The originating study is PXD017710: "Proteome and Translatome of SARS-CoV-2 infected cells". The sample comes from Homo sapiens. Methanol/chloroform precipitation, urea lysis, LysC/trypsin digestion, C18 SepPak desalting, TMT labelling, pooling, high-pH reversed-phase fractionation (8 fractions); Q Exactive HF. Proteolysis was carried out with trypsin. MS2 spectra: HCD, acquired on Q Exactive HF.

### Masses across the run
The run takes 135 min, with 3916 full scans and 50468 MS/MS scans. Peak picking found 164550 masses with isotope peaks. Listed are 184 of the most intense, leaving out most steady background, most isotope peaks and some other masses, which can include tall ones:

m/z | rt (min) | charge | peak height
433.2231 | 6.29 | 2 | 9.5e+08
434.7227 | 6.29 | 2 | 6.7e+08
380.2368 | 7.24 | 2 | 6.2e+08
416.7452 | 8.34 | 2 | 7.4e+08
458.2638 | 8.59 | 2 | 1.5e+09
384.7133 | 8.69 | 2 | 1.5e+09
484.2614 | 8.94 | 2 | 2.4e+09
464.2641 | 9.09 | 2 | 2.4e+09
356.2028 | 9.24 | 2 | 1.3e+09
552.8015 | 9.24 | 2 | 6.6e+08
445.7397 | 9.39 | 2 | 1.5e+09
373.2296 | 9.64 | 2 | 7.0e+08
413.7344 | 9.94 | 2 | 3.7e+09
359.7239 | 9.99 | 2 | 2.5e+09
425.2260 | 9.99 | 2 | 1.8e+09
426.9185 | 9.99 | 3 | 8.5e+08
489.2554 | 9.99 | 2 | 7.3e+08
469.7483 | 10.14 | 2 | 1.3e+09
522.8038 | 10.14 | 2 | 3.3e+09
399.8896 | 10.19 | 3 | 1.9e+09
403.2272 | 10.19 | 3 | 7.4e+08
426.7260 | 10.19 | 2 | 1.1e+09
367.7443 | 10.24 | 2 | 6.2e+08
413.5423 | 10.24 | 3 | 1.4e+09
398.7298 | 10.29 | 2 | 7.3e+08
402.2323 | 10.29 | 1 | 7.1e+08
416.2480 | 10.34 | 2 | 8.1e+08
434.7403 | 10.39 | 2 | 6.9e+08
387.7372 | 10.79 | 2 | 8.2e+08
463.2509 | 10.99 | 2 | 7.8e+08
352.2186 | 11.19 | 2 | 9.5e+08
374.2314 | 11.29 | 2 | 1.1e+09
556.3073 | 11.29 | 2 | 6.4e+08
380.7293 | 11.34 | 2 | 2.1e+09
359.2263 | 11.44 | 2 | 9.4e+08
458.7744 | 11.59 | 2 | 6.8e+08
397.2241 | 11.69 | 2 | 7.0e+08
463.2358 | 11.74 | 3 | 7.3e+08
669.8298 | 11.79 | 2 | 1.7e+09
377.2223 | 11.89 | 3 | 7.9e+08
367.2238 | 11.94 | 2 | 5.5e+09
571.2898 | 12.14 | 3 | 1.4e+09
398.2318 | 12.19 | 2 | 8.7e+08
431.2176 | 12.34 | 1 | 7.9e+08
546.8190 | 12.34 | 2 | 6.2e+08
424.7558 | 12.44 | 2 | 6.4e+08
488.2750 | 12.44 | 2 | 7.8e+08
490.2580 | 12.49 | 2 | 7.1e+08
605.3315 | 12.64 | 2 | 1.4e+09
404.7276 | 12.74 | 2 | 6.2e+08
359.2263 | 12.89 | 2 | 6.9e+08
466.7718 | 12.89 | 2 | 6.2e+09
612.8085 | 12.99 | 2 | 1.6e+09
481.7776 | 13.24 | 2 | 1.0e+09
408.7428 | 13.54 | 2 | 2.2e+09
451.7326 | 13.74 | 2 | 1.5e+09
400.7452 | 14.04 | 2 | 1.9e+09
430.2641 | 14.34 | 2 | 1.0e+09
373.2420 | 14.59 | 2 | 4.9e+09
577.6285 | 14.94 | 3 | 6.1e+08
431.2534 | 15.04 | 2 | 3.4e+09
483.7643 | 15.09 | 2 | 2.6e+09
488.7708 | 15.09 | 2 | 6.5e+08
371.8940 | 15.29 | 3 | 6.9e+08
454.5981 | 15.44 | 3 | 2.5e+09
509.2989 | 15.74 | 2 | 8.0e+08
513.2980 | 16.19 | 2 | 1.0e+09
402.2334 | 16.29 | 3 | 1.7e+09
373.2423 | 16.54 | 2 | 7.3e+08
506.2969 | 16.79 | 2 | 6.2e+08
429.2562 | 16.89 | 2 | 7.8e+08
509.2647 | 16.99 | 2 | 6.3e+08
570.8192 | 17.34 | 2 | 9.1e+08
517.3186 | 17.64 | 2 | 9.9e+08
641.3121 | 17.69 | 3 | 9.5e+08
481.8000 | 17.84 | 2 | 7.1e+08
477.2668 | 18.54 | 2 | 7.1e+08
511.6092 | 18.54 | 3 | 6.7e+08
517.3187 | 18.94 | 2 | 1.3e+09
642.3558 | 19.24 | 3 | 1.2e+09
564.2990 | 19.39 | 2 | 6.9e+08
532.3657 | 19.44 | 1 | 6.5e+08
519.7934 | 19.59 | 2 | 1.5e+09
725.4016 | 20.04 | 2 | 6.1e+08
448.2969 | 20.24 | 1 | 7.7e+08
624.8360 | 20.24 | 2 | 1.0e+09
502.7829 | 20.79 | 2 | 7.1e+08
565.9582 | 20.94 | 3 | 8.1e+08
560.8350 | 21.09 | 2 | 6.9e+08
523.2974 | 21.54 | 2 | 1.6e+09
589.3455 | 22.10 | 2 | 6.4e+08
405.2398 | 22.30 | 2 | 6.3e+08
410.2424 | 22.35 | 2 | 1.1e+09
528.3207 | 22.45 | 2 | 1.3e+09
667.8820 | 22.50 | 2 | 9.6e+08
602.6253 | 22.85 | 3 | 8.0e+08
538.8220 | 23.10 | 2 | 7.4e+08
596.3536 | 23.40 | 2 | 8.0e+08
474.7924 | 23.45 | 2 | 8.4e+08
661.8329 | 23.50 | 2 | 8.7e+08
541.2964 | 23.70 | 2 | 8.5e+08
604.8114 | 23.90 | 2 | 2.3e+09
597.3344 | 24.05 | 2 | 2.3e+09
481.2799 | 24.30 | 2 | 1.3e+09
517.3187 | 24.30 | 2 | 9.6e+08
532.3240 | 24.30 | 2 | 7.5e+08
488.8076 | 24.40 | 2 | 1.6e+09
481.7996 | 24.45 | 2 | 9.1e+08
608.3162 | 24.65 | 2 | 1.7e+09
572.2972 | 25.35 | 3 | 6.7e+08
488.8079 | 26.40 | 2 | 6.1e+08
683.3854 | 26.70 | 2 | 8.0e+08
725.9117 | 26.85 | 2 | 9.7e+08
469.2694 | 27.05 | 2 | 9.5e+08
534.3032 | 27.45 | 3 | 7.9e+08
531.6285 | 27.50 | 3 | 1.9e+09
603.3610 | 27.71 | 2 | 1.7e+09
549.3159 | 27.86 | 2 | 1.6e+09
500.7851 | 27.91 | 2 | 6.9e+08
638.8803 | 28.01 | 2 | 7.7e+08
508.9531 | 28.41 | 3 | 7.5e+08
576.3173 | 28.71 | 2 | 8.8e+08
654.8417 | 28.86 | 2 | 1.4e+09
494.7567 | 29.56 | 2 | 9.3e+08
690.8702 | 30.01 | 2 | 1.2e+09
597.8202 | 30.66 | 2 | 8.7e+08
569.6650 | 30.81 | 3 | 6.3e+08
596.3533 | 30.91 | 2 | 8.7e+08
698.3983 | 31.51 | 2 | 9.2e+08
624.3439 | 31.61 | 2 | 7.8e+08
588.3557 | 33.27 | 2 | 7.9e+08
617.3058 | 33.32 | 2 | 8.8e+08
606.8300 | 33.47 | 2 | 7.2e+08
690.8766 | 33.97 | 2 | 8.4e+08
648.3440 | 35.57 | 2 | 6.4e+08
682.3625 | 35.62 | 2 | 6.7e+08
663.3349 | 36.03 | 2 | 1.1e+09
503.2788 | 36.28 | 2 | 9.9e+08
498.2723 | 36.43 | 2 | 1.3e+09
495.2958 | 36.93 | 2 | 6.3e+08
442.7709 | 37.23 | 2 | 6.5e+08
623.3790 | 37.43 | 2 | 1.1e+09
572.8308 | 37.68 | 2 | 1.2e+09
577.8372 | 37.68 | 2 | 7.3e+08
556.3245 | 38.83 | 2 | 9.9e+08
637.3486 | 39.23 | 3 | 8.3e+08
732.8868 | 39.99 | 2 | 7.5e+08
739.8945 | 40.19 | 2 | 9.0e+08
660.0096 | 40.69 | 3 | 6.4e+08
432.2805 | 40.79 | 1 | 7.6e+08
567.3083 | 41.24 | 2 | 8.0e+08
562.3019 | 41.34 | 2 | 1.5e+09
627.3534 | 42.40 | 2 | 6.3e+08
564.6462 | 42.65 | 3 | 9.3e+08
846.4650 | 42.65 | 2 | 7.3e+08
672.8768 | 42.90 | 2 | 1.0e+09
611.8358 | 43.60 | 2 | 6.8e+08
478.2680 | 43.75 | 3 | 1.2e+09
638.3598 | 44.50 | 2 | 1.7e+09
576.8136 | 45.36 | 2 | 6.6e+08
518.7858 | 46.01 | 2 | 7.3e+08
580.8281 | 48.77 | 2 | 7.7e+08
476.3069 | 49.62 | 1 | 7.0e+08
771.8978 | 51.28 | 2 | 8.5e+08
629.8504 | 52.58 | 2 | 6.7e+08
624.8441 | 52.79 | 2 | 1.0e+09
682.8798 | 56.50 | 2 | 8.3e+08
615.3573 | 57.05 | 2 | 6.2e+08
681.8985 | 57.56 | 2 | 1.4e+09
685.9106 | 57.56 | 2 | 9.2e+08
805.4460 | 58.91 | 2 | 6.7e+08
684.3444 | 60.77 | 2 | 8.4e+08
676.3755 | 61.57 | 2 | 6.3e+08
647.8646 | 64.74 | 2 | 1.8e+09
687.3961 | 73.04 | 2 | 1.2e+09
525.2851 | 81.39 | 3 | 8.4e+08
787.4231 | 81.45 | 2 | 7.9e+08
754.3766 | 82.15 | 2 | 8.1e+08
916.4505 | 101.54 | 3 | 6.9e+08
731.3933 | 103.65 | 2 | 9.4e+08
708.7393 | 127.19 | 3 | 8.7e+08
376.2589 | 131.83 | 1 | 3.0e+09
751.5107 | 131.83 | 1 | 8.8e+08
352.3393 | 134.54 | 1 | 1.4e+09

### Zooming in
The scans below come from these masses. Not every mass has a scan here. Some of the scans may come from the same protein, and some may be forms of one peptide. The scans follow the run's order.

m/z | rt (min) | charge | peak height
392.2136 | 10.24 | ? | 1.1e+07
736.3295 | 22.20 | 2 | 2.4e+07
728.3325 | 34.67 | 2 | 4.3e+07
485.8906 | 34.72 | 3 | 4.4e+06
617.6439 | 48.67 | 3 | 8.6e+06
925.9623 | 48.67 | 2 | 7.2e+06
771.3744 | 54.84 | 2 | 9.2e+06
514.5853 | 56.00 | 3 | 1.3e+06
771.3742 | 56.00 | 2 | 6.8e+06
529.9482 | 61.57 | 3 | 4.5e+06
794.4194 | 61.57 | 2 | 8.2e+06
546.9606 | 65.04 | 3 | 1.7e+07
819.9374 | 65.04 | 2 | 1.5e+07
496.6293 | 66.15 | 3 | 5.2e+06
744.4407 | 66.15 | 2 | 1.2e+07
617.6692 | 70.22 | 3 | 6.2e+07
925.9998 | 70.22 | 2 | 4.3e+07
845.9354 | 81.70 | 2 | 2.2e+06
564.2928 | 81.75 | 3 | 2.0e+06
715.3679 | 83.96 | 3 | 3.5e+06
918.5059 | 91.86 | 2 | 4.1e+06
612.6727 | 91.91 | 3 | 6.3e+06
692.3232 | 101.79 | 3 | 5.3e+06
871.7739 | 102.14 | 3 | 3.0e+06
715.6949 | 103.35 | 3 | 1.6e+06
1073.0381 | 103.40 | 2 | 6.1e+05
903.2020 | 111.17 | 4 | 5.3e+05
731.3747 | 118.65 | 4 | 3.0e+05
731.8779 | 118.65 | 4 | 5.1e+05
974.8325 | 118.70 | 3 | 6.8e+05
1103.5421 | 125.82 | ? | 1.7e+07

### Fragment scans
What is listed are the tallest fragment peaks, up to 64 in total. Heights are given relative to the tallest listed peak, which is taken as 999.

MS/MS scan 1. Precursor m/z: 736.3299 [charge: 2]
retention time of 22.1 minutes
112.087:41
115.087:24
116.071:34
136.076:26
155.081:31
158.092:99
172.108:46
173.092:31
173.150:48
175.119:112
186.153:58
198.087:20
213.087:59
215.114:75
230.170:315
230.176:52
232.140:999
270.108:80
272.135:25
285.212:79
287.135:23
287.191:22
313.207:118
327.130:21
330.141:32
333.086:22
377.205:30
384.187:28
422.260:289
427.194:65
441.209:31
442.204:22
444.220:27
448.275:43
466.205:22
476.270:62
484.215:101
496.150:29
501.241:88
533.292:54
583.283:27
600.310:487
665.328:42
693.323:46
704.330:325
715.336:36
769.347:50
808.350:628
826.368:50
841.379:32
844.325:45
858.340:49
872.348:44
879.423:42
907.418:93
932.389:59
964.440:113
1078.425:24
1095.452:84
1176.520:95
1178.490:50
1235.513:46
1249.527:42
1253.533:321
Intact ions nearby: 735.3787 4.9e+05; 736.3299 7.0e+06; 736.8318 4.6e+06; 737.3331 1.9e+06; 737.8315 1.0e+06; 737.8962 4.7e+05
Assignment: [+229.1629]-M[+15.9949]YGC[+57.0215]DVGPDGR (prob. 0.99)
Protein: HLA class I histocompatibility antigen, B alpha chain (HLA-B, P01889)
Matched peaks:
112.087,immonium R-NH3
136.076,immonium Y
158.092,y1-NH3
175.119,y1
215.114,y2-NH3
230.170,cleaved tag
232.140,y2
270.108,internal-GPD
327.130,internal-GPDG
330.141,y3-NH3
333.086,internal-GC[+57.0215]D
377.205,b1
427.194,y4-NH3
444.220,y4
476.270,b2-CH4SO
484.215,y5-NH3
496.150,internal-YGC[+57.0215]D
501.241,y5
533.292,b3-CH4SO
583.283,y6-NH3
600.310,y6
693.323,b4-CH4SO
704.330,prec-CH4SO++
715.336,y7
808.350,b5-CH4SO
858.340,y8-NH3
872.348,b5
907.418,b6-CH4SO
932.389,y9
964.440,b7-CH4SO
1078.425,y10-NH3
1095.452,y10
1176.520,b9-CH4SO

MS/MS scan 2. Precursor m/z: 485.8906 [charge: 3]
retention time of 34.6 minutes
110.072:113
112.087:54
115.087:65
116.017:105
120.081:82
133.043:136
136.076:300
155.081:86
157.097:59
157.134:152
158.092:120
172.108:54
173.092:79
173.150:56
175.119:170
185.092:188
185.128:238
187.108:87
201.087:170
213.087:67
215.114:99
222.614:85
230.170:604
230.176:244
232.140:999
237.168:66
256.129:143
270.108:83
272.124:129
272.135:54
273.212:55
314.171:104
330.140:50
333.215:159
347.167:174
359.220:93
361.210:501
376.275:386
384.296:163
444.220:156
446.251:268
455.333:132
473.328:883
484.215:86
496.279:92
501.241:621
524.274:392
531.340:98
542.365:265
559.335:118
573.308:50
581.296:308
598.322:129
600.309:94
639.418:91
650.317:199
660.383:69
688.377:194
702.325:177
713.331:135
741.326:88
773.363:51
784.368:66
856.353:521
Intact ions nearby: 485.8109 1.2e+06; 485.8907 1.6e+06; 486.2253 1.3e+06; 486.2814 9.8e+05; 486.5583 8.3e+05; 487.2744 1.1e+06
Compared with scan 1, the neutral mass is about 16.00 Da lighter. Recurring here: scan 1's y1, y2, y4, y5 and y6. Moved by the same mass: that scan's b1 to 361.210, b5 to 856.353.
Assignment: [+229.1629]-MYGC[+57.0215]DVGPDGR (prob. 0.99)
Protein: HLA class I histocompatibility antigen, B alpha chain (HLA-B, P01889)
Matched peaks:
112.087,immonium R-NH3
133.043,immonium C(cam)
136.076,immonium Y
155.081,internal-GP
157.097,internal-VG
158.092,y1-NH3
175.119,y1
185.092,internal-PD-CO
213.087,internal-PD
215.114,y2-NH3
222.614,y4++
230.170,cleaved tag
232.140,y2
270.108,internal-GPD
272.124,internal-DVG
330.140,y3-NH3
333.215,a1
347.167,y3
361.210,b1
444.220,y4
484.215,y5-NH3
496.279,a2
501.241,y5
524.274,b2
581.296,b3
600.309,y6
713.331,a4
741.326,b4
856.353,b5

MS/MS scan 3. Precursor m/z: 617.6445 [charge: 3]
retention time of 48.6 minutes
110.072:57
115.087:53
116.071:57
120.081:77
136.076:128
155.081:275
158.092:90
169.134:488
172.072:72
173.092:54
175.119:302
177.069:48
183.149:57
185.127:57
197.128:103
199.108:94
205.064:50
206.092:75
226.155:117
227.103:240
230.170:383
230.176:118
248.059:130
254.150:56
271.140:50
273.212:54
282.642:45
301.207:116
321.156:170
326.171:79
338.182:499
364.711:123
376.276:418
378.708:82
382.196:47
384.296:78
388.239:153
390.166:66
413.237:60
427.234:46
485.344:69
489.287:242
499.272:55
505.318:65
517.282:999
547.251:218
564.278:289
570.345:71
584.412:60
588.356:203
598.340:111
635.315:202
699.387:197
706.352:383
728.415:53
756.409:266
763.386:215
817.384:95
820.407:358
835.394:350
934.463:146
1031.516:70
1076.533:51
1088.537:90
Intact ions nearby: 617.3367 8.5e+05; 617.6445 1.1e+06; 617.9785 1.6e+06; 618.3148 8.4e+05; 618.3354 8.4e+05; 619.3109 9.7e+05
Assignment: [+229.1629]-ASEVM[+15.9949]GPVEAAPEYR (prob. 0.99)
Protein: U4/U6 small nuclear ribonucleoprotein Prp31 (PRPF31, Q8WWY3)
Matched peaks:
136.076,immonium Y
155.081,internal-GP
158.092,y1-NH3
169.134,internal-PV-CO
175.119,y1
177.069,internal-M[+15.9949]G-CO
197.128,internal-PV
199.108,internal-PE-CO
205.064,internal-M[+15.9949]G
227.103,internal-PE
230.170,cleaved tag
254.150,internal-GPV
273.212,a1
282.642,y4++
301.207,b1
321.156,y2-NH3
326.171,internal-PVE
338.182,y2
388.239,b2
390.166,internal-PEY
489.287,a3
499.272,b3-H2O
517.282,b3
547.251,y4-NH3
564.278,y4
598.340,b4-H2O
635.315,y5
699.387,b5-CH4SO
706.352,y6
756.409,b6-CH4SO
763.386,b5
817.384,y7-H2O
820.407,b6
835.394,y7
934.463,y8
1031.516,y9
1088.537,y10

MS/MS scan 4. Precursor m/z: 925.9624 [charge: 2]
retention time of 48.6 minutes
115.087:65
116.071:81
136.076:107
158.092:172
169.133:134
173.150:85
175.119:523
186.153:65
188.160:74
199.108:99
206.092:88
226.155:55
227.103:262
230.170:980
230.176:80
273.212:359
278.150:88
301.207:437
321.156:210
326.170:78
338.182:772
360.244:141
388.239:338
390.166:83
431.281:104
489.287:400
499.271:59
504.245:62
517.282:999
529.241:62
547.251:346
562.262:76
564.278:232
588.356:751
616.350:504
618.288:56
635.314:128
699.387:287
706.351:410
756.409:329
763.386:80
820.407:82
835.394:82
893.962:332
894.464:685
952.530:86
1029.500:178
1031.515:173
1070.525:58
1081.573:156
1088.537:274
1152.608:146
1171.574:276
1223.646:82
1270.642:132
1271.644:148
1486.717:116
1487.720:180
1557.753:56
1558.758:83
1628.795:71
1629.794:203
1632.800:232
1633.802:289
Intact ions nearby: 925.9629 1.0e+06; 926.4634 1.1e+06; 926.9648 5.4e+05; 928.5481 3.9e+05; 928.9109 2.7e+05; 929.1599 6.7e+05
The same neutral mass as scan 3, at another charge and at about the same time. Shared peaks include scan 3's y1, y2, y4, y5, y6, y7, y9 and y10.
Assignment: [+229.1629]-ASEVM[+15.9949]GPVEAAPEYR (prob. 0.99)
Protein: U4/U6 small nuclear ribonucleoprotein Prp31 (PRPF31, Q8WWY3)
Matched peaks:
136.076,immonium Y
158.092,y1-NH3
175.119,y1
199.108,internal-PE-CO
227.103,internal-PE
230.170,cleaved tag
273.212,a1
301.207,b1
321.156,y2-NH3
326.170,internal-PVE
338.182,y2
360.244,a2
388.239,b2
390.166,internal-PEY
489.287,a3
499.271,b3-H2O
517.282,b3
547.251,y4-NH3
564.278,y4
588.356,a4
616.350,b4
618.288,y11++
635.314,y5
699.387,b5-CH4SO
706.351,y6
756.409,b6-CH4SO
763.386,b5
820.407,b6
835.394,y7
893.962,prec-CH4SO++
894.464,prec-CH4SO++ iso1
952.530,b8-CH4SO
1031.515,y9
1070.525,y10-H2O
1081.573,b9-CH4SO
1088.537,y10
1152.608,b10-CH4SO
1171.574,y11-CH4SO
1223.646,b11-CH4SO
1270.642,y12-CH4SO
1271.644,y12-CH4SO iso1
1486.717,y14-CH4SO
1487.720,y14-CH4SO iso1

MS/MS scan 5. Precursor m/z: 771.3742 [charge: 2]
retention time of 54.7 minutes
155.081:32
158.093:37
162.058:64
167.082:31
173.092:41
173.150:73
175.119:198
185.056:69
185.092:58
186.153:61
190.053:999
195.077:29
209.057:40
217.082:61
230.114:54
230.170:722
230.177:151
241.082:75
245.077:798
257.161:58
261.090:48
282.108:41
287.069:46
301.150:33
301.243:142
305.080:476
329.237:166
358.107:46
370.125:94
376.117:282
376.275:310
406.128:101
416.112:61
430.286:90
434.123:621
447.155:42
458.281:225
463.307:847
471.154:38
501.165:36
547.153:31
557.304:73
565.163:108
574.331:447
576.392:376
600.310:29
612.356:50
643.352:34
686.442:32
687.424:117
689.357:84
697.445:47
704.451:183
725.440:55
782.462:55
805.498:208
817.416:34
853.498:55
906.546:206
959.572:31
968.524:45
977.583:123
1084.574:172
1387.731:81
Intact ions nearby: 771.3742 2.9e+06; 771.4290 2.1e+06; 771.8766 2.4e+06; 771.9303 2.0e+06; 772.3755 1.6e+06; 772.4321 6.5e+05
Assignment: [+42.0106]-M[+15.9949]DEMATTQISK[+229.1629] (prob. 0.99)
Protein: Plastin-3 (PLS3, P13797)
Matched peaks:
155.081,internal-AT-H2O
162.058,a1
173.092,internal-AT
190.053,b1
217.082,internal-DE-CO
230.114,internal-TQ
230.170,cleaved tag
241.082,b2-CH4SO
245.077,internal-DE
261.090,internal-EM
287.069,b2-H2O
305.080,b2
358.107,internal-DEM-H2O
370.125,b3-CH4SO
376.117,internal-DEM
376.275,y1
406.128,a3
416.112,b3-H2O
434.123,b3
447.155,internal-DEMA
463.307,y2
501.165,b4-CH4SO
547.153,b4-H2O
565.163,b4
576.392,y3
686.442,y4-H2O
687.424,y4-NH3
704.451,y4
805.498,y5
906.546,y6
959.572,y7-H2O
977.583,y7

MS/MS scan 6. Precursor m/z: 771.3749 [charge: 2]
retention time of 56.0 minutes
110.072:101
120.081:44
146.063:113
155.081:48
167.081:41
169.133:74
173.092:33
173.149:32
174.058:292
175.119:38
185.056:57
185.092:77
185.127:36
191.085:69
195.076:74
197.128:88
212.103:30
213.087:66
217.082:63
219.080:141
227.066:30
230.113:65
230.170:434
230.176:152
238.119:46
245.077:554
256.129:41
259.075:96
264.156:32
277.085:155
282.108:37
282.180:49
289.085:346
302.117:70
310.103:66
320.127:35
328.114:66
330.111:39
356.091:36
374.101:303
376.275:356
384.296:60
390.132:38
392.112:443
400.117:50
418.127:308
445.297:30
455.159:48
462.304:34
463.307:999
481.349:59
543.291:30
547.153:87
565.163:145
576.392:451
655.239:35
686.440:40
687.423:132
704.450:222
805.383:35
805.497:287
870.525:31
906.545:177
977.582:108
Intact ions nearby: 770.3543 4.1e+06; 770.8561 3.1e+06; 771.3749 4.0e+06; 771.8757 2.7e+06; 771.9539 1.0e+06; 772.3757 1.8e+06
The same precursor as scan 5. A modification may sit on another residue here, which would move the fragments between the two sites. The peaks in common include that scan's b4, y1, y2, y3, y4, y5, y6 and y7.
Assignment: [+42.0106]-MDEM[+15.9949]ATTQISK[+229.1629] (prob. 0.99)
Protein: Plastin-3 (PLS3, P13797)
Matched peaks:
146.063,a1
155.081,internal-AT-H2O
173.092,internal-AT
174.058,b1
191.085,internal-M[+15.9949]A-CO
212.103,internal-TQ-H2O
217.082,internal-DE-CO
219.080,internal-M[+15.9949]A
227.066,internal-DE-H2O
230.113,internal-TQ
230.170,cleaved tag
245.077,internal-DE
259.075,internal-EM[+15.9949]-H2O
277.085,internal-EM[+15.9949]
289.085,b2
302.117,internal-M[+15.9949]AT-H2O
320.127,internal-M[+15.9949]AT
374.101,internal-DEM[+15.9949]-H2O
376.275,y1
390.132,a3
392.112,internal-DEM[+15.9949]
400.117,b3-H2O
418.127,b3
445.297,y2-H2O
463.307,y2
547.153,b4-H2O
565.163,b4
576.392,y3
686.440,y4-H2O
687.423,y4-NH3
704.450,y4
805.497,y5
906.545,y6
977.582,y7

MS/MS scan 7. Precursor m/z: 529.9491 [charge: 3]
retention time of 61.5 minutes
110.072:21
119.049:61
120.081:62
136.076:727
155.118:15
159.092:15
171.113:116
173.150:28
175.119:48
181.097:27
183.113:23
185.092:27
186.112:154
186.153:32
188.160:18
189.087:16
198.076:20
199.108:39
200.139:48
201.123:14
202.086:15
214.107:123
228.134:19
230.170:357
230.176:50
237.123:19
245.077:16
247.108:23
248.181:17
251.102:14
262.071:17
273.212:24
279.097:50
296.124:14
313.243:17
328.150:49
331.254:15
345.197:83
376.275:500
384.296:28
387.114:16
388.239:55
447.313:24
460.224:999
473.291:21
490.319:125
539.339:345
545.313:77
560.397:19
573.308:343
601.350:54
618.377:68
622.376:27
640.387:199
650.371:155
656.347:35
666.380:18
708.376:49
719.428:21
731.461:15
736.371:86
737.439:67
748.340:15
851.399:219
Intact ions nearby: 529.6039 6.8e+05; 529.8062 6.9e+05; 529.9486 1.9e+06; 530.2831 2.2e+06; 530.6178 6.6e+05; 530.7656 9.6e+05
Assignment: [+229.1629]-DDIYDPTYK[+229.1629] (prob. 0.99)
Protein: Stearoyl-CoA desaturase (SCD, O00767)
Matched peaks:
136.076,immonium Y
171.113,internal-PT-CO
181.097,internal-PT-H2O
199.108,internal-PT
230.170,cleaved tag
251.102,internal-YD-CO
279.097,internal-YD
345.197,b1
376.275,y1
460.224,b2
539.339,y2
545.313,a3
573.308,b3
622.376,y3-H2O
640.387,y3
708.376,a4
719.428,y4-H2O
736.371,b4
737.439,y4
851.399,b5

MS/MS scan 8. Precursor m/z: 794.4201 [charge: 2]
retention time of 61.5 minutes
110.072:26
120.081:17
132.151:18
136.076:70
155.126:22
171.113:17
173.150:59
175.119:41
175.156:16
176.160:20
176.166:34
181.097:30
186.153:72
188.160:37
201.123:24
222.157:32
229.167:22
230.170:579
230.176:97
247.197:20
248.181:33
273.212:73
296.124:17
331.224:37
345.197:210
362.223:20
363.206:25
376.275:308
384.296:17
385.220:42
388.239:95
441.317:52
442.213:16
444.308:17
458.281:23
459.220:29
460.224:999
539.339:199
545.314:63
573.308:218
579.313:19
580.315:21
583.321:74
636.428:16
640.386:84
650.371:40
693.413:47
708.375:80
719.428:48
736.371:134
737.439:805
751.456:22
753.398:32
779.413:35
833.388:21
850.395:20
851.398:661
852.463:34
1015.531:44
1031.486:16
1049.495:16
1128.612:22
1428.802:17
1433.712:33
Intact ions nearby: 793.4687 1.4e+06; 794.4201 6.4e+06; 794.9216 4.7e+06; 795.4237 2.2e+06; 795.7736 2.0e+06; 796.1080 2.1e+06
Same neutral mass as scan 7, in a different charge state and at about the same time. The peaks in common include scan 7's b2, b3, b4, b5, y1, y2, y3 and y4.
Assignment: [+229.1629]-DDIYDPTYK[+229.1629] (prob. 0.99)
Protein: Stearoyl-CoA desaturase (SCD, O00767)
Matched peaks:
136.076,immonium Y
230.170,cleaved tag
345.197,b1
376.275,y1
442.213,b2-H2O
460.224,b2
539.339,y2
545.314,a3
573.308,b3
640.386,y3
708.375,a4
719.428,y4-H2O
736.371,b4
737.439,y4
833.388,b5-H2O
851.398,b5
852.463,y5
1015.531,y6
1031.486,b7-H2O
1049.495,b7
1128.612,y7

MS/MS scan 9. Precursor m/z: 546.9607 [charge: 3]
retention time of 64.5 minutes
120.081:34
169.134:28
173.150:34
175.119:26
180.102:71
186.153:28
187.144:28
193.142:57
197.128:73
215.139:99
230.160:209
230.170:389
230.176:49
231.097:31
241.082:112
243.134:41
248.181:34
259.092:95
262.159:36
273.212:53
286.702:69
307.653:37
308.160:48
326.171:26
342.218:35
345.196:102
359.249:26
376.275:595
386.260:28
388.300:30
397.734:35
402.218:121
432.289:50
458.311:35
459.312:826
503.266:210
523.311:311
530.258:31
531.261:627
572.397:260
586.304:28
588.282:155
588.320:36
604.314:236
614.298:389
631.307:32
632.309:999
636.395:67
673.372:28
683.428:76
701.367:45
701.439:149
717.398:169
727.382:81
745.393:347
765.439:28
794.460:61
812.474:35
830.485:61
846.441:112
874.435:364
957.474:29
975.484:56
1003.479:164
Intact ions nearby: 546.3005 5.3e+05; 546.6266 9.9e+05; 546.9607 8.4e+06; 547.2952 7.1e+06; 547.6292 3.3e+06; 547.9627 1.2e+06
Assignment: [+229.1629]-DGETLEELM[+15.9949]K[+229.1629] (prob. 0.99)
Protein: Plastin-3 (PLS3, P13797)
Matched peaks:
187.144,internal-TL-CO
197.128,internal-TL-H2O
215.139,internal-TL
230.160,y2-CH4SO++
230.170,cleaved tag
231.097,internal-ET
241.082,internal-EE-H2O
243.134,internal-LE
259.092,internal-EE
262.159,y2++
345.196,b1
359.249,y1-NH3
376.275,y1
402.218,b2
459.312,y2-CH4SO
503.266,a3
523.311,y2
531.261,b3
572.397,y3-CH4SO
604.314,a4
614.298,b4-H2O
632.309,b4
636.395,y3
701.439,y4-CH4SO
717.398,a5
727.382,b5-H2O
745.393,b5
765.439,y4
830.485,y5-CH4SO
846.441,a6
874.435,b6
975.484,a7
1003.479,b7

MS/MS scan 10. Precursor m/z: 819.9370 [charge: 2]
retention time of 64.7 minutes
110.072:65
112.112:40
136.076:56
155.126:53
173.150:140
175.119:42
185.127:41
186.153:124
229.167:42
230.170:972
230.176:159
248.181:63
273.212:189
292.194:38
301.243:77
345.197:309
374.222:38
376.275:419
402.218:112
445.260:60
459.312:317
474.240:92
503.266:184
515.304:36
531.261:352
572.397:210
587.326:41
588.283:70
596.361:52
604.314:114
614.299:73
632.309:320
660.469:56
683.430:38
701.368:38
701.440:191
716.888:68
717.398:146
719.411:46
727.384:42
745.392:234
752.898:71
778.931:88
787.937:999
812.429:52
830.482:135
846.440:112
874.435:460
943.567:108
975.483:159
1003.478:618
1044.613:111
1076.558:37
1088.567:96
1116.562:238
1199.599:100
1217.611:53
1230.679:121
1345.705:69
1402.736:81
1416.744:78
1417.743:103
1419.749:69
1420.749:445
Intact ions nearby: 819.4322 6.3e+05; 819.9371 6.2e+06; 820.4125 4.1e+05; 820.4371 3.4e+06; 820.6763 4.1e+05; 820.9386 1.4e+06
Same neutral mass as scan 9, in a different charge state and at about the same time. The peaks in common include scan 9's b1, b2, b3, b4, b5, b6, b7 and y1.
Assignment: [+229.1629]-DGETLEELM[+15.9949]K[+229.1629] (prob. 0.99)
Protein: Plastin-3 (PLS3, P13797)
Matched peaks:
230.170,cleaved tag
345.197,b1
374.222,a2
376.275,y1
402.218,b2
459.312,y2-CH4SO
503.266,a3
531.261,b3
572.397,y3-CH4SO
604.314,a4
614.299,b4-H2O
632.309,b4
701.440,y4-CH4SO
717.398,a5
727.384,b5-H2O
745.392,b5
787.937,prec-CH4SO++
830.482,y5-CH4SO
846.440,a6
874.435,b6
943.567,y6-CH4SO
975.483,a7
1003.478,b7
1044.613,y7-CH4SO
1088.567,a8
1116.562,b8
1199.599,b9-CH4SO
1230.679,y9-CH4SO

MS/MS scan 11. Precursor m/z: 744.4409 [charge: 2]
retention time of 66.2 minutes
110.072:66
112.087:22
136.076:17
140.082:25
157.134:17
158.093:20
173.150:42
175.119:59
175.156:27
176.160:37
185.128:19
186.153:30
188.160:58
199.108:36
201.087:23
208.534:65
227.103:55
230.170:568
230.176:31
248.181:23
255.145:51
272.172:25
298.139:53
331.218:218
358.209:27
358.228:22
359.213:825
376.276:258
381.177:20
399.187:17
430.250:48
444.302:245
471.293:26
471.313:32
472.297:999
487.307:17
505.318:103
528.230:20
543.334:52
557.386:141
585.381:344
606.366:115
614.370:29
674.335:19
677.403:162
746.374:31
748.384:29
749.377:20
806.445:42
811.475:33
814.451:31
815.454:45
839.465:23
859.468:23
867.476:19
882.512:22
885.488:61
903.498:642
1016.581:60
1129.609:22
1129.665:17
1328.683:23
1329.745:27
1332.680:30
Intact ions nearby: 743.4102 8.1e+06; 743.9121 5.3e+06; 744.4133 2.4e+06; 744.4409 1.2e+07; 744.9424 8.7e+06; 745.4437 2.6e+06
Assignment: [+229.1629]-ELIPEATEK[+229.1629] (prob. 0.99)
Protein: Liver carboxylesterase 1 (CES1, P23141)
Matched peaks:
199.108,internal-PE-CO
201.087,internal-EA
227.103,internal-PE
230.170,cleaved tag
298.139,internal-PEA
331.218,a1
359.213,b1
376.276,y1
399.187,internal-PEAT
444.302,a2
472.297,b2
487.307,y2-H2O
505.318,y2
528.230,internal-PEATE
557.386,a3
585.381,b3
606.366,y3
677.403,y4
806.445,y5
811.475,b5
882.512,b6
885.488,y6-H2O
903.498,y6
1016.581,y7
1129.665,y8

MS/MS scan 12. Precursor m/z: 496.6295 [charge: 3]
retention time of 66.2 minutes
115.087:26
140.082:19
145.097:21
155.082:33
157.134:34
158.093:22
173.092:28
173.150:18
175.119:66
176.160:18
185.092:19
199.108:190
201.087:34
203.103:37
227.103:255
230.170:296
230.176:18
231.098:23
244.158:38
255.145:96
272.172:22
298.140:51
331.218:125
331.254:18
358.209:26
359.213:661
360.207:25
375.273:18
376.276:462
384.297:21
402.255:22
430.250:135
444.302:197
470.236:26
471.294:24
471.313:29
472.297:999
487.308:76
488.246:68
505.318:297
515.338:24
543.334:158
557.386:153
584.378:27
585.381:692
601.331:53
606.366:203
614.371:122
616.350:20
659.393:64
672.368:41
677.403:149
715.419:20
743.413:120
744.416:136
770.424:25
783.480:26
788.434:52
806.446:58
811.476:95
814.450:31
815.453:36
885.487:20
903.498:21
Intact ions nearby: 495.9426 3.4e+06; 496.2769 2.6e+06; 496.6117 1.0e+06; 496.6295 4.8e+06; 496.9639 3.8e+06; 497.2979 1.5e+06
Same neutral mass as scan 11, in a different charge state and at about the same time. The peaks in common include that scan's b3, b5, y1, y2, y3, y4, y5 and y6.
Assignment: [+229.1629]-ELIPEATEK[+229.1629] (prob. 0.99)
Protein: Liver carboxylesterase 1 (CES1, P23141)
Matched peaks:
145.097,internal-AT-CO
155.082,internal-AT-H2O
173.092,internal-AT
199.108,internal-PE-CO
201.087,internal-EA
203.103,internal-TE-CO
227.103,internal-PE
230.170,cleaved tag
231.098,internal-TE
244.158,y2-H2O++
298.140,internal-PEA
331.218,a1
359.213,b1
376.276,y1
444.302,a2
472.297,b2
487.308,y2-H2O
505.318,y2
557.386,a3
585.381,b3
606.366,y3
659.393,y4-H2O
677.403,y4
783.480,a5
788.434,y5-H2O
806.446,y5
811.476,b5
885.487,y6-H2O
903.498,y6

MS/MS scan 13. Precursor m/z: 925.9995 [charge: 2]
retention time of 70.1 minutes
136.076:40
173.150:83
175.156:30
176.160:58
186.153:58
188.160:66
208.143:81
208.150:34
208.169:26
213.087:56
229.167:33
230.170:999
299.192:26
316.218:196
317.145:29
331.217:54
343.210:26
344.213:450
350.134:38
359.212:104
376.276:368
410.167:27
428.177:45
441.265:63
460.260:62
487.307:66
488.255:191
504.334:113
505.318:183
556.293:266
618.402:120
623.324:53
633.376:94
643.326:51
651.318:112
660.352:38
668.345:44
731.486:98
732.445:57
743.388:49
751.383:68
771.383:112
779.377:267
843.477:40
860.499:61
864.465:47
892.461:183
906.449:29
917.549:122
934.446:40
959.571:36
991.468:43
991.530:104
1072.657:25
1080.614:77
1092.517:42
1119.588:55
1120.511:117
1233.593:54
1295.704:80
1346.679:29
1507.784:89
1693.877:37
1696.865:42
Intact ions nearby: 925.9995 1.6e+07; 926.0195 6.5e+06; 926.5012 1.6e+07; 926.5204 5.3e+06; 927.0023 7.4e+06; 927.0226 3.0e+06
Assignment: [+229.1629]-NPDSQYGELIEK[+229.1629] (prob. 0.99)
Protein: UMP-CMP kinase (CMPK1, P30085)
Matched peaks:
136.076,immonium Y
213.087,internal-PD
230.170,cleaved tag
316.218,a1
344.213,b1
350.134,internal-YGE
376.276,y1
428.177,internal-PDSQ
441.265,b2
487.307,y2-H2O
505.318,y2
556.293,b3
618.402,y3
643.326,b4
731.486,y4
743.388,a5
771.383,b5
906.449,a6
917.549,y6
934.446,b6
991.468,b7
1080.614,y7
1092.517,a8
1120.511,b8
1233.593,b9
1295.704,y9
1346.679,b10
1507.784,y11
Likely co-fragmented peptide: [+229.1629]-EEYQLVQVEQK[+229.1629] (2+), giving b2 488.255, y2 504.334, y3 633.376, b3 651.318, y4 732.445, b4 779.377, y5 860.499, b5 892.461, y6 959.571, b6 991.530, y7 1072.657, b7 1119.588

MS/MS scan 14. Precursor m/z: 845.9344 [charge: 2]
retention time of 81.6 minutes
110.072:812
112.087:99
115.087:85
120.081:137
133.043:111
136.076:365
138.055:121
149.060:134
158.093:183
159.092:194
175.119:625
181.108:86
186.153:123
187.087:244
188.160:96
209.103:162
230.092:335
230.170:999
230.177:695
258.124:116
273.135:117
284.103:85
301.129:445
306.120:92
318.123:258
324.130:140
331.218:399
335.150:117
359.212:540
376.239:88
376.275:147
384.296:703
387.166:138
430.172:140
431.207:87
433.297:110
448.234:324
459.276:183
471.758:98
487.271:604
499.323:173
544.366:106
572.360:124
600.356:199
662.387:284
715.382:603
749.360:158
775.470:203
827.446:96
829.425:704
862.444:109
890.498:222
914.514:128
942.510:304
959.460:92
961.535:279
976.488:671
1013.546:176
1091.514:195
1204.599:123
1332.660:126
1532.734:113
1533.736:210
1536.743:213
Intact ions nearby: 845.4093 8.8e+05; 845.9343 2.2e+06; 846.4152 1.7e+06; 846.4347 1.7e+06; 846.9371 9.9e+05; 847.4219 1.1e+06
Assignment: [+229.1629]-EQIDNLATELC[+57.0215]R (prob. 0.99)
Protein: SNARE-associated protein Snapin (SNAPIN, O95295)
Matched peaks:
112.087,immonium R-NH3
133.043,immonium C(cam)
158.093,y1-NH3
175.119,y1
230.170,cleaved tag
318.123,y2-NH3
331.218,a1
335.150,y2
359.212,b1
431.207,y3-NH3
448.234,y3
459.276,a2
487.271,b2
572.360,a3
600.356,b3
715.382,b4
749.360,y6
829.425,b5
862.444,y7
914.514,a6
942.510,b6
959.460,y8-NH3
976.488,y8
1013.546,b7
1091.514,y9
1204.599,y10
1332.660,y11

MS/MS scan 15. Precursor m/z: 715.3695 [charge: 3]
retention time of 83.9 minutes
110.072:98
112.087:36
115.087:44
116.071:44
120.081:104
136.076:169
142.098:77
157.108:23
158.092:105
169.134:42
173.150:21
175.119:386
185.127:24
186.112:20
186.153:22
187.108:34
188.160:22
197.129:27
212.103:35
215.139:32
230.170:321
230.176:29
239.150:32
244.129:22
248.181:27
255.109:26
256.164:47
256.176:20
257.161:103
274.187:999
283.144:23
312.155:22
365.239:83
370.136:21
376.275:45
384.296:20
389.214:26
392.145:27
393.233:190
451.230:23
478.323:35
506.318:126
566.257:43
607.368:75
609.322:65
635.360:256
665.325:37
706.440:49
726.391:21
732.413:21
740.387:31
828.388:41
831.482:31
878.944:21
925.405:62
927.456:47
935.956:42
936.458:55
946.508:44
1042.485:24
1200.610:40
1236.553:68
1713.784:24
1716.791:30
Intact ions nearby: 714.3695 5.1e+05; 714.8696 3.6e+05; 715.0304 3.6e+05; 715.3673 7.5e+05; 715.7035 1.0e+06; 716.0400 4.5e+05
Assignment: [+229.1629]-YIEPVDRDVYFEDVR (prob. 0.99)
Protein: Eukaryotic elongation factor 2 kinase (EEF2K, O00418)
Matched peaks:
112.087,immonium R-NH3
120.081,immonium F
136.076,immonium Y
157.108,y1-H2O
158.092,y1-NH3
169.134,internal-PV-CO
175.119,y1
197.129,internal-PV
230.170,cleaved tag
256.176,y2-H2O
257.161,y2-NH3
274.187,y2
312.155,internal-PVD
365.239,a1
389.214,y3
392.145,internal-FED
393.233,b1
478.323,a2
506.318,b2
607.368,a3
609.322,b8++
635.360,b3
665.325,y5
732.413,b4
740.387,b10++
828.388,y6
831.482,b5
927.456,y7
935.956,b13++
936.458,b13++ iso1
946.508,b6
1042.485,y8
1200.610,b8-NH3

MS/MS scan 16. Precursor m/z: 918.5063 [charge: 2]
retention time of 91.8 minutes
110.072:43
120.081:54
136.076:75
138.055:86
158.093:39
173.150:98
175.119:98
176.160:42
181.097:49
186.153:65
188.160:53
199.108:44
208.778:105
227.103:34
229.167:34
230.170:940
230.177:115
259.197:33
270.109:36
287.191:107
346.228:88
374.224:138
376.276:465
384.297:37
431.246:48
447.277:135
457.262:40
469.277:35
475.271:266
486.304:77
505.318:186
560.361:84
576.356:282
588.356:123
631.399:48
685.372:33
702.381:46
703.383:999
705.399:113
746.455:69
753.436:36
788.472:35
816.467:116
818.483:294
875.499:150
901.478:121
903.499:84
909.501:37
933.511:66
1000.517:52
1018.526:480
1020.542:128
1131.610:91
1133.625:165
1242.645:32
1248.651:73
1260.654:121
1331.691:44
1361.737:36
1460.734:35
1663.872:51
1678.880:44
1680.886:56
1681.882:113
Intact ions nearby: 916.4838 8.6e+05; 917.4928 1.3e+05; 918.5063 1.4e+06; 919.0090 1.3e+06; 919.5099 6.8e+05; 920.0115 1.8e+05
Assignment: [+229.1629]-GSTLDLSDLEAEK[+229.1629] (prob. 0.99)
Protein: Stearoyl-CoA desaturase (SCD, O00767)
Matched peaks:
230.170,cleaved tag
259.197,a1
287.191,b1
346.228,a2
374.224,b2
376.276,y1
447.277,a3
457.262,b3-H2O
475.271,b3
505.318,y2
560.361,a4
576.356,y3
588.356,b4
685.372,b5-H2O
703.383,b5
705.399,y4
788.472,a6
816.467,b6
818.483,y5
875.499,a7
903.499,b7
909.501,prec-H2O++
933.511,y6
1000.517,b8-H2O
1018.526,b8
1020.542,y7
1131.610,b9
1133.625,y8
1242.645,b10-H2O
1248.651,y9
1260.654,b10
1331.691,b11
1361.737,y10
1460.734,b12

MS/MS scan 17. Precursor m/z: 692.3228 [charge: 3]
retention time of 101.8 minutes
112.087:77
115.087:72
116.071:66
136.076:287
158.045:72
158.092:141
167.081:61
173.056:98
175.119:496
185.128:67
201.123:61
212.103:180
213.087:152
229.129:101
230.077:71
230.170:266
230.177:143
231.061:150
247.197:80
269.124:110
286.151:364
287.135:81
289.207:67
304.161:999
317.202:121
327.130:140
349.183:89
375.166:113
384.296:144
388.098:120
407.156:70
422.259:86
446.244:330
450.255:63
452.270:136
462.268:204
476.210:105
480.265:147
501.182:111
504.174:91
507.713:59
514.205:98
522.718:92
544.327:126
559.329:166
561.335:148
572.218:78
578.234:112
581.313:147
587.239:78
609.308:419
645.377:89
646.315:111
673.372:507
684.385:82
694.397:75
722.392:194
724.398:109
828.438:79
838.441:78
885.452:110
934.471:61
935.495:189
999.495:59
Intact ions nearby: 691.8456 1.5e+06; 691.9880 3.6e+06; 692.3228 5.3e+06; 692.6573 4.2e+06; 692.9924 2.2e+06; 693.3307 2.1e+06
Assignment: not identified

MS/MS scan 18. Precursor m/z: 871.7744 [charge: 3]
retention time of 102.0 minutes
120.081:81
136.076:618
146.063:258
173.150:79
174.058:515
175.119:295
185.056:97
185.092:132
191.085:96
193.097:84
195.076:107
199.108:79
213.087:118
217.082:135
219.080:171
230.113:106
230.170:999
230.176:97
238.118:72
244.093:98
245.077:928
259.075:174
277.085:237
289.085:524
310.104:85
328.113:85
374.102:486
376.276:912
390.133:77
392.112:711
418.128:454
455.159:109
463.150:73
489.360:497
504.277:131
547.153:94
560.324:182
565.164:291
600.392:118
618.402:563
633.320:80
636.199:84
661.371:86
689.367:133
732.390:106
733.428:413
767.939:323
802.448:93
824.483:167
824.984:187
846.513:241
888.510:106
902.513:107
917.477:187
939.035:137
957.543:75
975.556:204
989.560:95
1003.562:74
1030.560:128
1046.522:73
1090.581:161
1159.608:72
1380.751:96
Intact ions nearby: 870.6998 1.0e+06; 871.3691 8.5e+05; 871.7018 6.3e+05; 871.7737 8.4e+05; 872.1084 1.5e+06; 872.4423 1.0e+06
Against scan 6, this peptide measures about 1071.57 Da heavier. The peaks in common include scan 6's b1, b2, b3, b4 and y1.
Assignment: [+42.0106]-MDEM[+15.9949]ATTQISK[+229.1629]DELDELK[+229.1629] (prob. 0.99)
Protein: Plastin-3 (PLS3, P13797)
Matched peaks:
146.063,a1
174.058,b1
191.085,internal-M[+15.9949]A-CO
217.082,internal-DE-CO
219.080,internal-M[+15.9949]A
230.113,internal-TQ
230.170,cleaved tag
245.077,internal-DE
259.075,internal-EM[+15.9949]-H2O
277.085,internal-EM[+15.9949]
289.085,b2
374.102,internal-DEM[+15.9949]-H2O
376.276,y1
390.133,a3
392.112,internal-DEM[+15.9949]
418.128,b3
463.150,internal-DEM[+15.9949]A
489.360,y2
547.153,b4-H2O
560.324,internal-SK[+229.1629]D
565.164,b4
600.392,y3-H2O
618.402,y3
636.199,b5
689.367,internal-SK[+229.1629]DE
733.428,y4
767.939,y9++
824.483,y10++
824.984,y10++ iso1
846.513,y5
888.510,y11++
939.035,y12++
957.543,y6-H2O
975.556,y6
989.560,y13++
1090.581,y7

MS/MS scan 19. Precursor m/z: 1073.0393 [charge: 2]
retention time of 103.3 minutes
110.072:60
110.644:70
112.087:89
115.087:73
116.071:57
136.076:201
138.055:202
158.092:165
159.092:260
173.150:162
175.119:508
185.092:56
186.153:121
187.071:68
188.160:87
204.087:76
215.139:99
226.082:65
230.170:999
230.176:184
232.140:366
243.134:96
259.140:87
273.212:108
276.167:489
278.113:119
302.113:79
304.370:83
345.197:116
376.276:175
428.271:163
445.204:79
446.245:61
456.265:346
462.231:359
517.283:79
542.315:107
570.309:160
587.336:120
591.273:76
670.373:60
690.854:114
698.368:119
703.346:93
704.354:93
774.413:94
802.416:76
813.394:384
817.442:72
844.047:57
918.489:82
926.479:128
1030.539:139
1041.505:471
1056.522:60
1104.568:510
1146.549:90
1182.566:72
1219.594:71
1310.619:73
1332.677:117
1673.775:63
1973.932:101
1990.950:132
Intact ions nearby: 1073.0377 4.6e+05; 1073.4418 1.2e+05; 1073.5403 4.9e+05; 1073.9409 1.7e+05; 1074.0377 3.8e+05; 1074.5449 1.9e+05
Assignment: [+229.1629]-PENQDIDWTLLEGETR (prob. 0.99)
Protein: Plastin-3 (PLS3, P13797)
Matched peaks:
112.087,immonium R-NH3
158.092,y1-NH3
159.092,immonium W
175.119,y1
187.071,internal-EG
215.139,internal-TL
230.170,cleaved tag
243.134,internal-LE
259.140,y2-NH3
276.167,y2
302.113,internal-DW
428.271,a2
445.204,y4-NH3
456.265,b2
462.231,y4
542.315,a3
570.309,b3
591.273,y5
670.373,a4
698.368,b4
704.354,y6
813.394,b5
817.442,y7
918.489,y8
926.479,b6
1041.505,b7
1104.568,y9
1219.594,y10
1310.619,b9-H2O
1332.677,y11

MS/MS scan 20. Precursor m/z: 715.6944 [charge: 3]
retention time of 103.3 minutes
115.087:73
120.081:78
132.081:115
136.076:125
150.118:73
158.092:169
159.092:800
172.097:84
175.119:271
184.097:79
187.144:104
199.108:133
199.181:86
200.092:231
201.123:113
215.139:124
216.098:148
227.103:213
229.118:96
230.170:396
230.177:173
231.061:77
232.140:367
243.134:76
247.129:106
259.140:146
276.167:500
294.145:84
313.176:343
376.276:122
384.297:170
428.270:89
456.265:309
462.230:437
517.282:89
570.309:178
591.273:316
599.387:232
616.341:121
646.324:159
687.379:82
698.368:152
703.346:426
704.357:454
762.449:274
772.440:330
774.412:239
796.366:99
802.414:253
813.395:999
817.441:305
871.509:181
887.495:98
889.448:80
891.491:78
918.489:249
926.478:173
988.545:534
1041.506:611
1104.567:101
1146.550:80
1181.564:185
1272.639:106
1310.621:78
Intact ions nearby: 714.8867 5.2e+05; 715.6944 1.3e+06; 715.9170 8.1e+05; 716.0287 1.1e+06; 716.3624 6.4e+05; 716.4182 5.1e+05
The same neutral mass as scan 19, in a different charge state and at about the same time. Shared peaks include that scan's y1, y2, y4, y5, y6, y7, y8 and y9.
Assignment: [+229.1629]-PENQDIDWTLLEGETR (prob. 0.99)
Protein: Plastin-3 (PLS3, P13797)
Matched peaks:
158.092,y1-NH3
159.092,immonium W
175.119,y1
187.144,internal-TL-CO
201.123,internal-DI-CO
215.139,internal-TL
229.118,internal-DI
230.170,cleaved tag
243.134,internal-LE
259.140,y2-NH3
276.167,y2
428.270,a2
456.265,b2
462.230,y4
570.309,b3
591.273,y5
698.368,b4
704.357,y6
796.366,b5-NH3
813.395,b5
817.441,y7
918.489,y8
926.478,b6
1041.506,b7
1104.567,y9
1310.621,b9-H2O

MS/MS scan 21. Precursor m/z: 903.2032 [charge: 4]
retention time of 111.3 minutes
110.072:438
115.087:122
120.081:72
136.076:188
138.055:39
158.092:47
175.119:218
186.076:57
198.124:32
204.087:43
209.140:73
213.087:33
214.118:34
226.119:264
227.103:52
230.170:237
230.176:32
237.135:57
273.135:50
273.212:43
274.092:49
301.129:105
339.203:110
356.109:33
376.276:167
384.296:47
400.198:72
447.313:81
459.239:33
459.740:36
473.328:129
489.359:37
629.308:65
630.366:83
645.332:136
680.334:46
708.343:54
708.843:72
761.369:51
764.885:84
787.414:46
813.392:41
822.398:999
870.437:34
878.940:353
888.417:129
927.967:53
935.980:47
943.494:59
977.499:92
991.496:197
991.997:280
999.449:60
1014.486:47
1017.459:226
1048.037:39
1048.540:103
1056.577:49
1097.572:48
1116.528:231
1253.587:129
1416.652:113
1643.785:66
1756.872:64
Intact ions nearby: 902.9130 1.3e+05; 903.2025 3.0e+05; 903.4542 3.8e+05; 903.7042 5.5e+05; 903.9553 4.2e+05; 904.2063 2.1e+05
Assignment: [+229.1629]-EC[+57.0215]LERNPETGLDLPQLVYHVENEGAAGVDR (prob. 0.98)
Protein: Inositol polyphosphate 1-phosphatase (INPP1, P49441)
Matched peaks:
110.072,immonium H
136.076,immonium Y
158.092,y1-NH3
175.119,y1
198.124,internal-PQ-CO
209.140,internal-HV-CO
226.119,internal-PQ
227.103,internal-PE
230.170,cleaved tag
237.135,internal-HV
273.135,internal-YH-CO
301.129,internal-YH
339.203,internal-LPQ
400.198,internal-VYH
459.239,b5++
459.740,b5++ iso1
629.308,b8++
645.332,y7
708.343,b10++
708.843,b10++ iso1
761.369,b4
764.885,b11++
813.392,b12-H2O++
822.398,b12++
878.940,b13++
888.417,y9
991.496,b15++
991.997,b15++ iso1
999.449,y10-H2O
1014.486,b6-NH3
1017.459,y10
1048.037,b16++
1097.572,b17++
1116.528,y11
1253.587,y12
1416.652,y13
1643.785,b12
1756.872,b13

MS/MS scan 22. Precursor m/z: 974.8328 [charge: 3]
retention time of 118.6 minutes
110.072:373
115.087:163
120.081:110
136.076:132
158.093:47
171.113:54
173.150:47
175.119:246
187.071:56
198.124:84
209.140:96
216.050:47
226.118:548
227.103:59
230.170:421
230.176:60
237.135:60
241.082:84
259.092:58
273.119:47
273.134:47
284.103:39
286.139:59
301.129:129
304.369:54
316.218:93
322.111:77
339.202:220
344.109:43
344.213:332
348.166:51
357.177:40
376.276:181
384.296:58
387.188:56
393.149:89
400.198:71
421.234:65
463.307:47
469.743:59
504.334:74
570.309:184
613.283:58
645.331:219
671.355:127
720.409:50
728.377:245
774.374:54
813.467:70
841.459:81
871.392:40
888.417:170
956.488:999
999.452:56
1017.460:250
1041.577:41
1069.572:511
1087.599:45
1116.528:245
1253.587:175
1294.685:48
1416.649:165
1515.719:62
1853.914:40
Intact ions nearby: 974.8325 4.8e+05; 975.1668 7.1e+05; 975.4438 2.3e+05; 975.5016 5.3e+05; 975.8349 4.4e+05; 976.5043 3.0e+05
Against scan 21, this peptide measures about 687.31 Da lighter. Recurring here: that scan's y1, y7, y9, y10, y11, y12 and y13. Moved by the same mass: scan 21's b12 to 956.488 (b7 here), b13 to 1069.572 (b8 here).
Assignment: [+229.1629]-NPETGLDLPQLVYHVENEGAAGVDR (prob. 0.99)
Protein: Inositol polyphosphate 1-phosphatase (INPP1, P49441)
Matched peaks:
110.072,immonium H
136.076,immonium Y
158.093,y1-NH3
171.113,internal-GL
175.119,y1
187.071,internal-EG
198.124,internal-PQ-CO
209.140,internal-HV-CO
226.118,internal-PQ
227.103,internal-PE
230.170,cleaved tag
237.135,internal-HV
273.119,y2-NH3
273.134,internal-YH-CO
286.139,internal-GLD
301.129,internal-YH
316.218,a1
339.202,internal-LPQ
344.213,b1
387.188,internal-TGLD
400.198,internal-VYH
570.309,b3
613.283,internal-PETGLD
645.331,y7
671.355,b4
728.377,b5
774.374,y8
813.467,a6
841.459,b6
871.392,y9-NH3
888.417,y9
956.488,b7
999.452,y10-H2O
1017.460,y10
1041.577,a8
1069.572,b8
1116.528,y11
1253.587,y12
1294.685,b10
1416.649,y13
1515.719,y14
1853.914,y17

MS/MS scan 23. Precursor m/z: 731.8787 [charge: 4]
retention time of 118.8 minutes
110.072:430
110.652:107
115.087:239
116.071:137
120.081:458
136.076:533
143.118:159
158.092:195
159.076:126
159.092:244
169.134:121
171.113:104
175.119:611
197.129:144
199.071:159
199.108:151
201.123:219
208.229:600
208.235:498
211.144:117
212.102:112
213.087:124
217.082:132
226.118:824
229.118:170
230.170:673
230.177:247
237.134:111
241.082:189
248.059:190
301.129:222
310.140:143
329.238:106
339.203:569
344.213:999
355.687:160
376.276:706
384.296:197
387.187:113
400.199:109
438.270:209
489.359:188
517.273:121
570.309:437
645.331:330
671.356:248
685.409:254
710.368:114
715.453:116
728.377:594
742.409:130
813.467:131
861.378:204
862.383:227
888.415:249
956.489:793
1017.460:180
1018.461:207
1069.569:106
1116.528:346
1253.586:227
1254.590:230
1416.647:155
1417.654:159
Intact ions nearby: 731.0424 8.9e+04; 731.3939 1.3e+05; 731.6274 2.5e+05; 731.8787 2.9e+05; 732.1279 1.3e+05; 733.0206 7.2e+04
Assignment: [+229.1629]-NPETGLDLPQLVYHVENEGAAGVDR with an M+2 precursor (prob. 0.99)
Protein: Inositol polyphosphate 1-phosphatase (INPP1, P49441)
Matched peaks:
110.072,immonium H
136.076,immonium Y
158.092,y1-NH3
175.119,y1
230.170,cleaved tag
339.203,internal-LPQ
344.213,b1
387.187,internal-TGLD
400.199,internal-VYH
438.270,internal-PQLV
517.273,y5
570.309,b3
645.331,y7
671.356,b4
710.368,b5-H2O
728.377,b5
888.415,y9
956.489,b7
1017.460,y10
1018.461,y10 iso1
1069.569,b8
1116.528,y11
1253.586,y12
1254.590,y12 iso1
1416.647,y13
1417.654,y13 iso1

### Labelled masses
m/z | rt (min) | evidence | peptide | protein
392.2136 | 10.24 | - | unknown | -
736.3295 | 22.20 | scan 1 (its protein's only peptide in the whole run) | [+229.1629]-M[+15.9949]YGC[+57.0215]DVGPDGR | HLA-B (rests on one peptide)
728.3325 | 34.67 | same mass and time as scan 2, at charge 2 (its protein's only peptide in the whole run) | [+229.1629]-MYGC[+57.0215]DVGPDGR | HLA-B (rests on one peptide)
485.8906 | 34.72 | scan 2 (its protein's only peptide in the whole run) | [+229.1629]-MYGC[+57.0215]DVGPDGR | HLA-B (rests on one peptide)
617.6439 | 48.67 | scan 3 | [+229.1629]-ASEVM[+15.9949]GPVEAAPEYR | PRPF31
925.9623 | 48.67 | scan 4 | [+229.1629]-ASEVM[+15.9949]GPVEAAPEYR | PRPF31
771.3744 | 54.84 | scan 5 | [+42.0106]-M[+15.9949]DEMATTQISK[+229.1629] | PLS3
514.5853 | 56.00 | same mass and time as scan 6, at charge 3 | [+42.0106]-MDEM[+15.9949]ATTQISK[+229.1629] | PLS3
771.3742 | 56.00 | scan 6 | [+42.0106]-MDEM[+15.9949]ATTQISK[+229.1629] | PLS3
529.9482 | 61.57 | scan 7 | [+229.1629]-DDIYDPTYK[+229.1629] | SCD
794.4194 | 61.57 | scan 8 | [+229.1629]-DDIYDPTYK[+229.1629] | SCD
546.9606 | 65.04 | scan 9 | [+229.1629]-DGETLEELM[+15.9949]K[+229.1629] | PLS3
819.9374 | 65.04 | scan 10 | [+229.1629]-DGETLEELM[+15.9949]K[+229.1629] | PLS3
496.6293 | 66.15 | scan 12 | [+229.1629]-ELIPEATEK[+229.1629] | CES1
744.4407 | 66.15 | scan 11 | [+229.1629]-ELIPEATEK[+229.1629] | CES1
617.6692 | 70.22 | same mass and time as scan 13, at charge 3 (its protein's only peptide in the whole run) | [+229.1629]-NPDSQYGELIEK[+229.1629] | CMPK1 (rests on one peptide)
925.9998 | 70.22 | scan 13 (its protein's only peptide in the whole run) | [+229.1629]-NPDSQYGELIEK[+229.1629] | CMPK1 (rests on one peptide)
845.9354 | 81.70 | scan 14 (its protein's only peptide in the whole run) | [+229.1629]-EQIDNLATELC[+57.0215]R | SNAPIN (rests on one peptide)
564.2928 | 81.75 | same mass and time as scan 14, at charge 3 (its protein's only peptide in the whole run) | [+229.1629]-EQIDNLATELC[+57.0215]R | SNAPIN (rests on one peptide)
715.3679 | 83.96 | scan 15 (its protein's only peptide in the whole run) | [+229.1629]-YIEPVDRDVYFEDVR | EEF2K (rests on one peptide)
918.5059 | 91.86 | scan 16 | [+229.1629]-GSTLDLSDLEAEK[+229.1629] | SCD
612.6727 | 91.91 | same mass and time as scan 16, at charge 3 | [+229.1629]-GSTLDLSDLEAEK[+229.1629] | SCD
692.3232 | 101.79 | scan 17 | unknown | -
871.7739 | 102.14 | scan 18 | [+42.0106]-MDEM[+15.9949]ATTQISK[+229.1629]DELDELK[+229.1629] | PLS3
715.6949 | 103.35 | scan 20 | [+229.1629]-PENQDIDWTLLEGETR | PLS3
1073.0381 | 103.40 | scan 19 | [+229.1629]-PENQDIDWTLLEGETR | PLS3
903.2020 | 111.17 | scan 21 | [+229.1629]-EC[+57.0215]LERNPETGLDLPQLVYHVENEGAAGVDR | INPP1
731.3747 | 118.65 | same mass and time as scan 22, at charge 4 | [+229.1629]-NPETGLDLPQLVYHVENEGAAGVDR | INPP1
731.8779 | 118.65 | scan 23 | [+229.1629]-NPETGLDLPQLVYHVENEGAAGVDR with an M+2 precursor | INPP1
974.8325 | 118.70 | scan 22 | [+229.1629]-NPETGLDLPQLVYHVENEGAAGVDR | INPP1
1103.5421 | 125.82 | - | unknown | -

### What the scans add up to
- Scans 5, 6, 9, 10, 18, 19 and 20: 4 peptides of Plastin-3 (PLS3, P13797). These scans cover residues 1-18, 257-266 and 383-398 of its 630 residues.
- Scans 7, 8 and 16: 2 peptides of Stearoyl-CoA desaturase (SCD, O00767). These scans cover residues 52-60 and 197-209 of its 359 residues.
- Scans 21, 22 and 23: 2 peptides of Inositol polyphosphate 1-phosphatase (INPP1, P49441). These scans cover residues 336-365 of its 399 residues.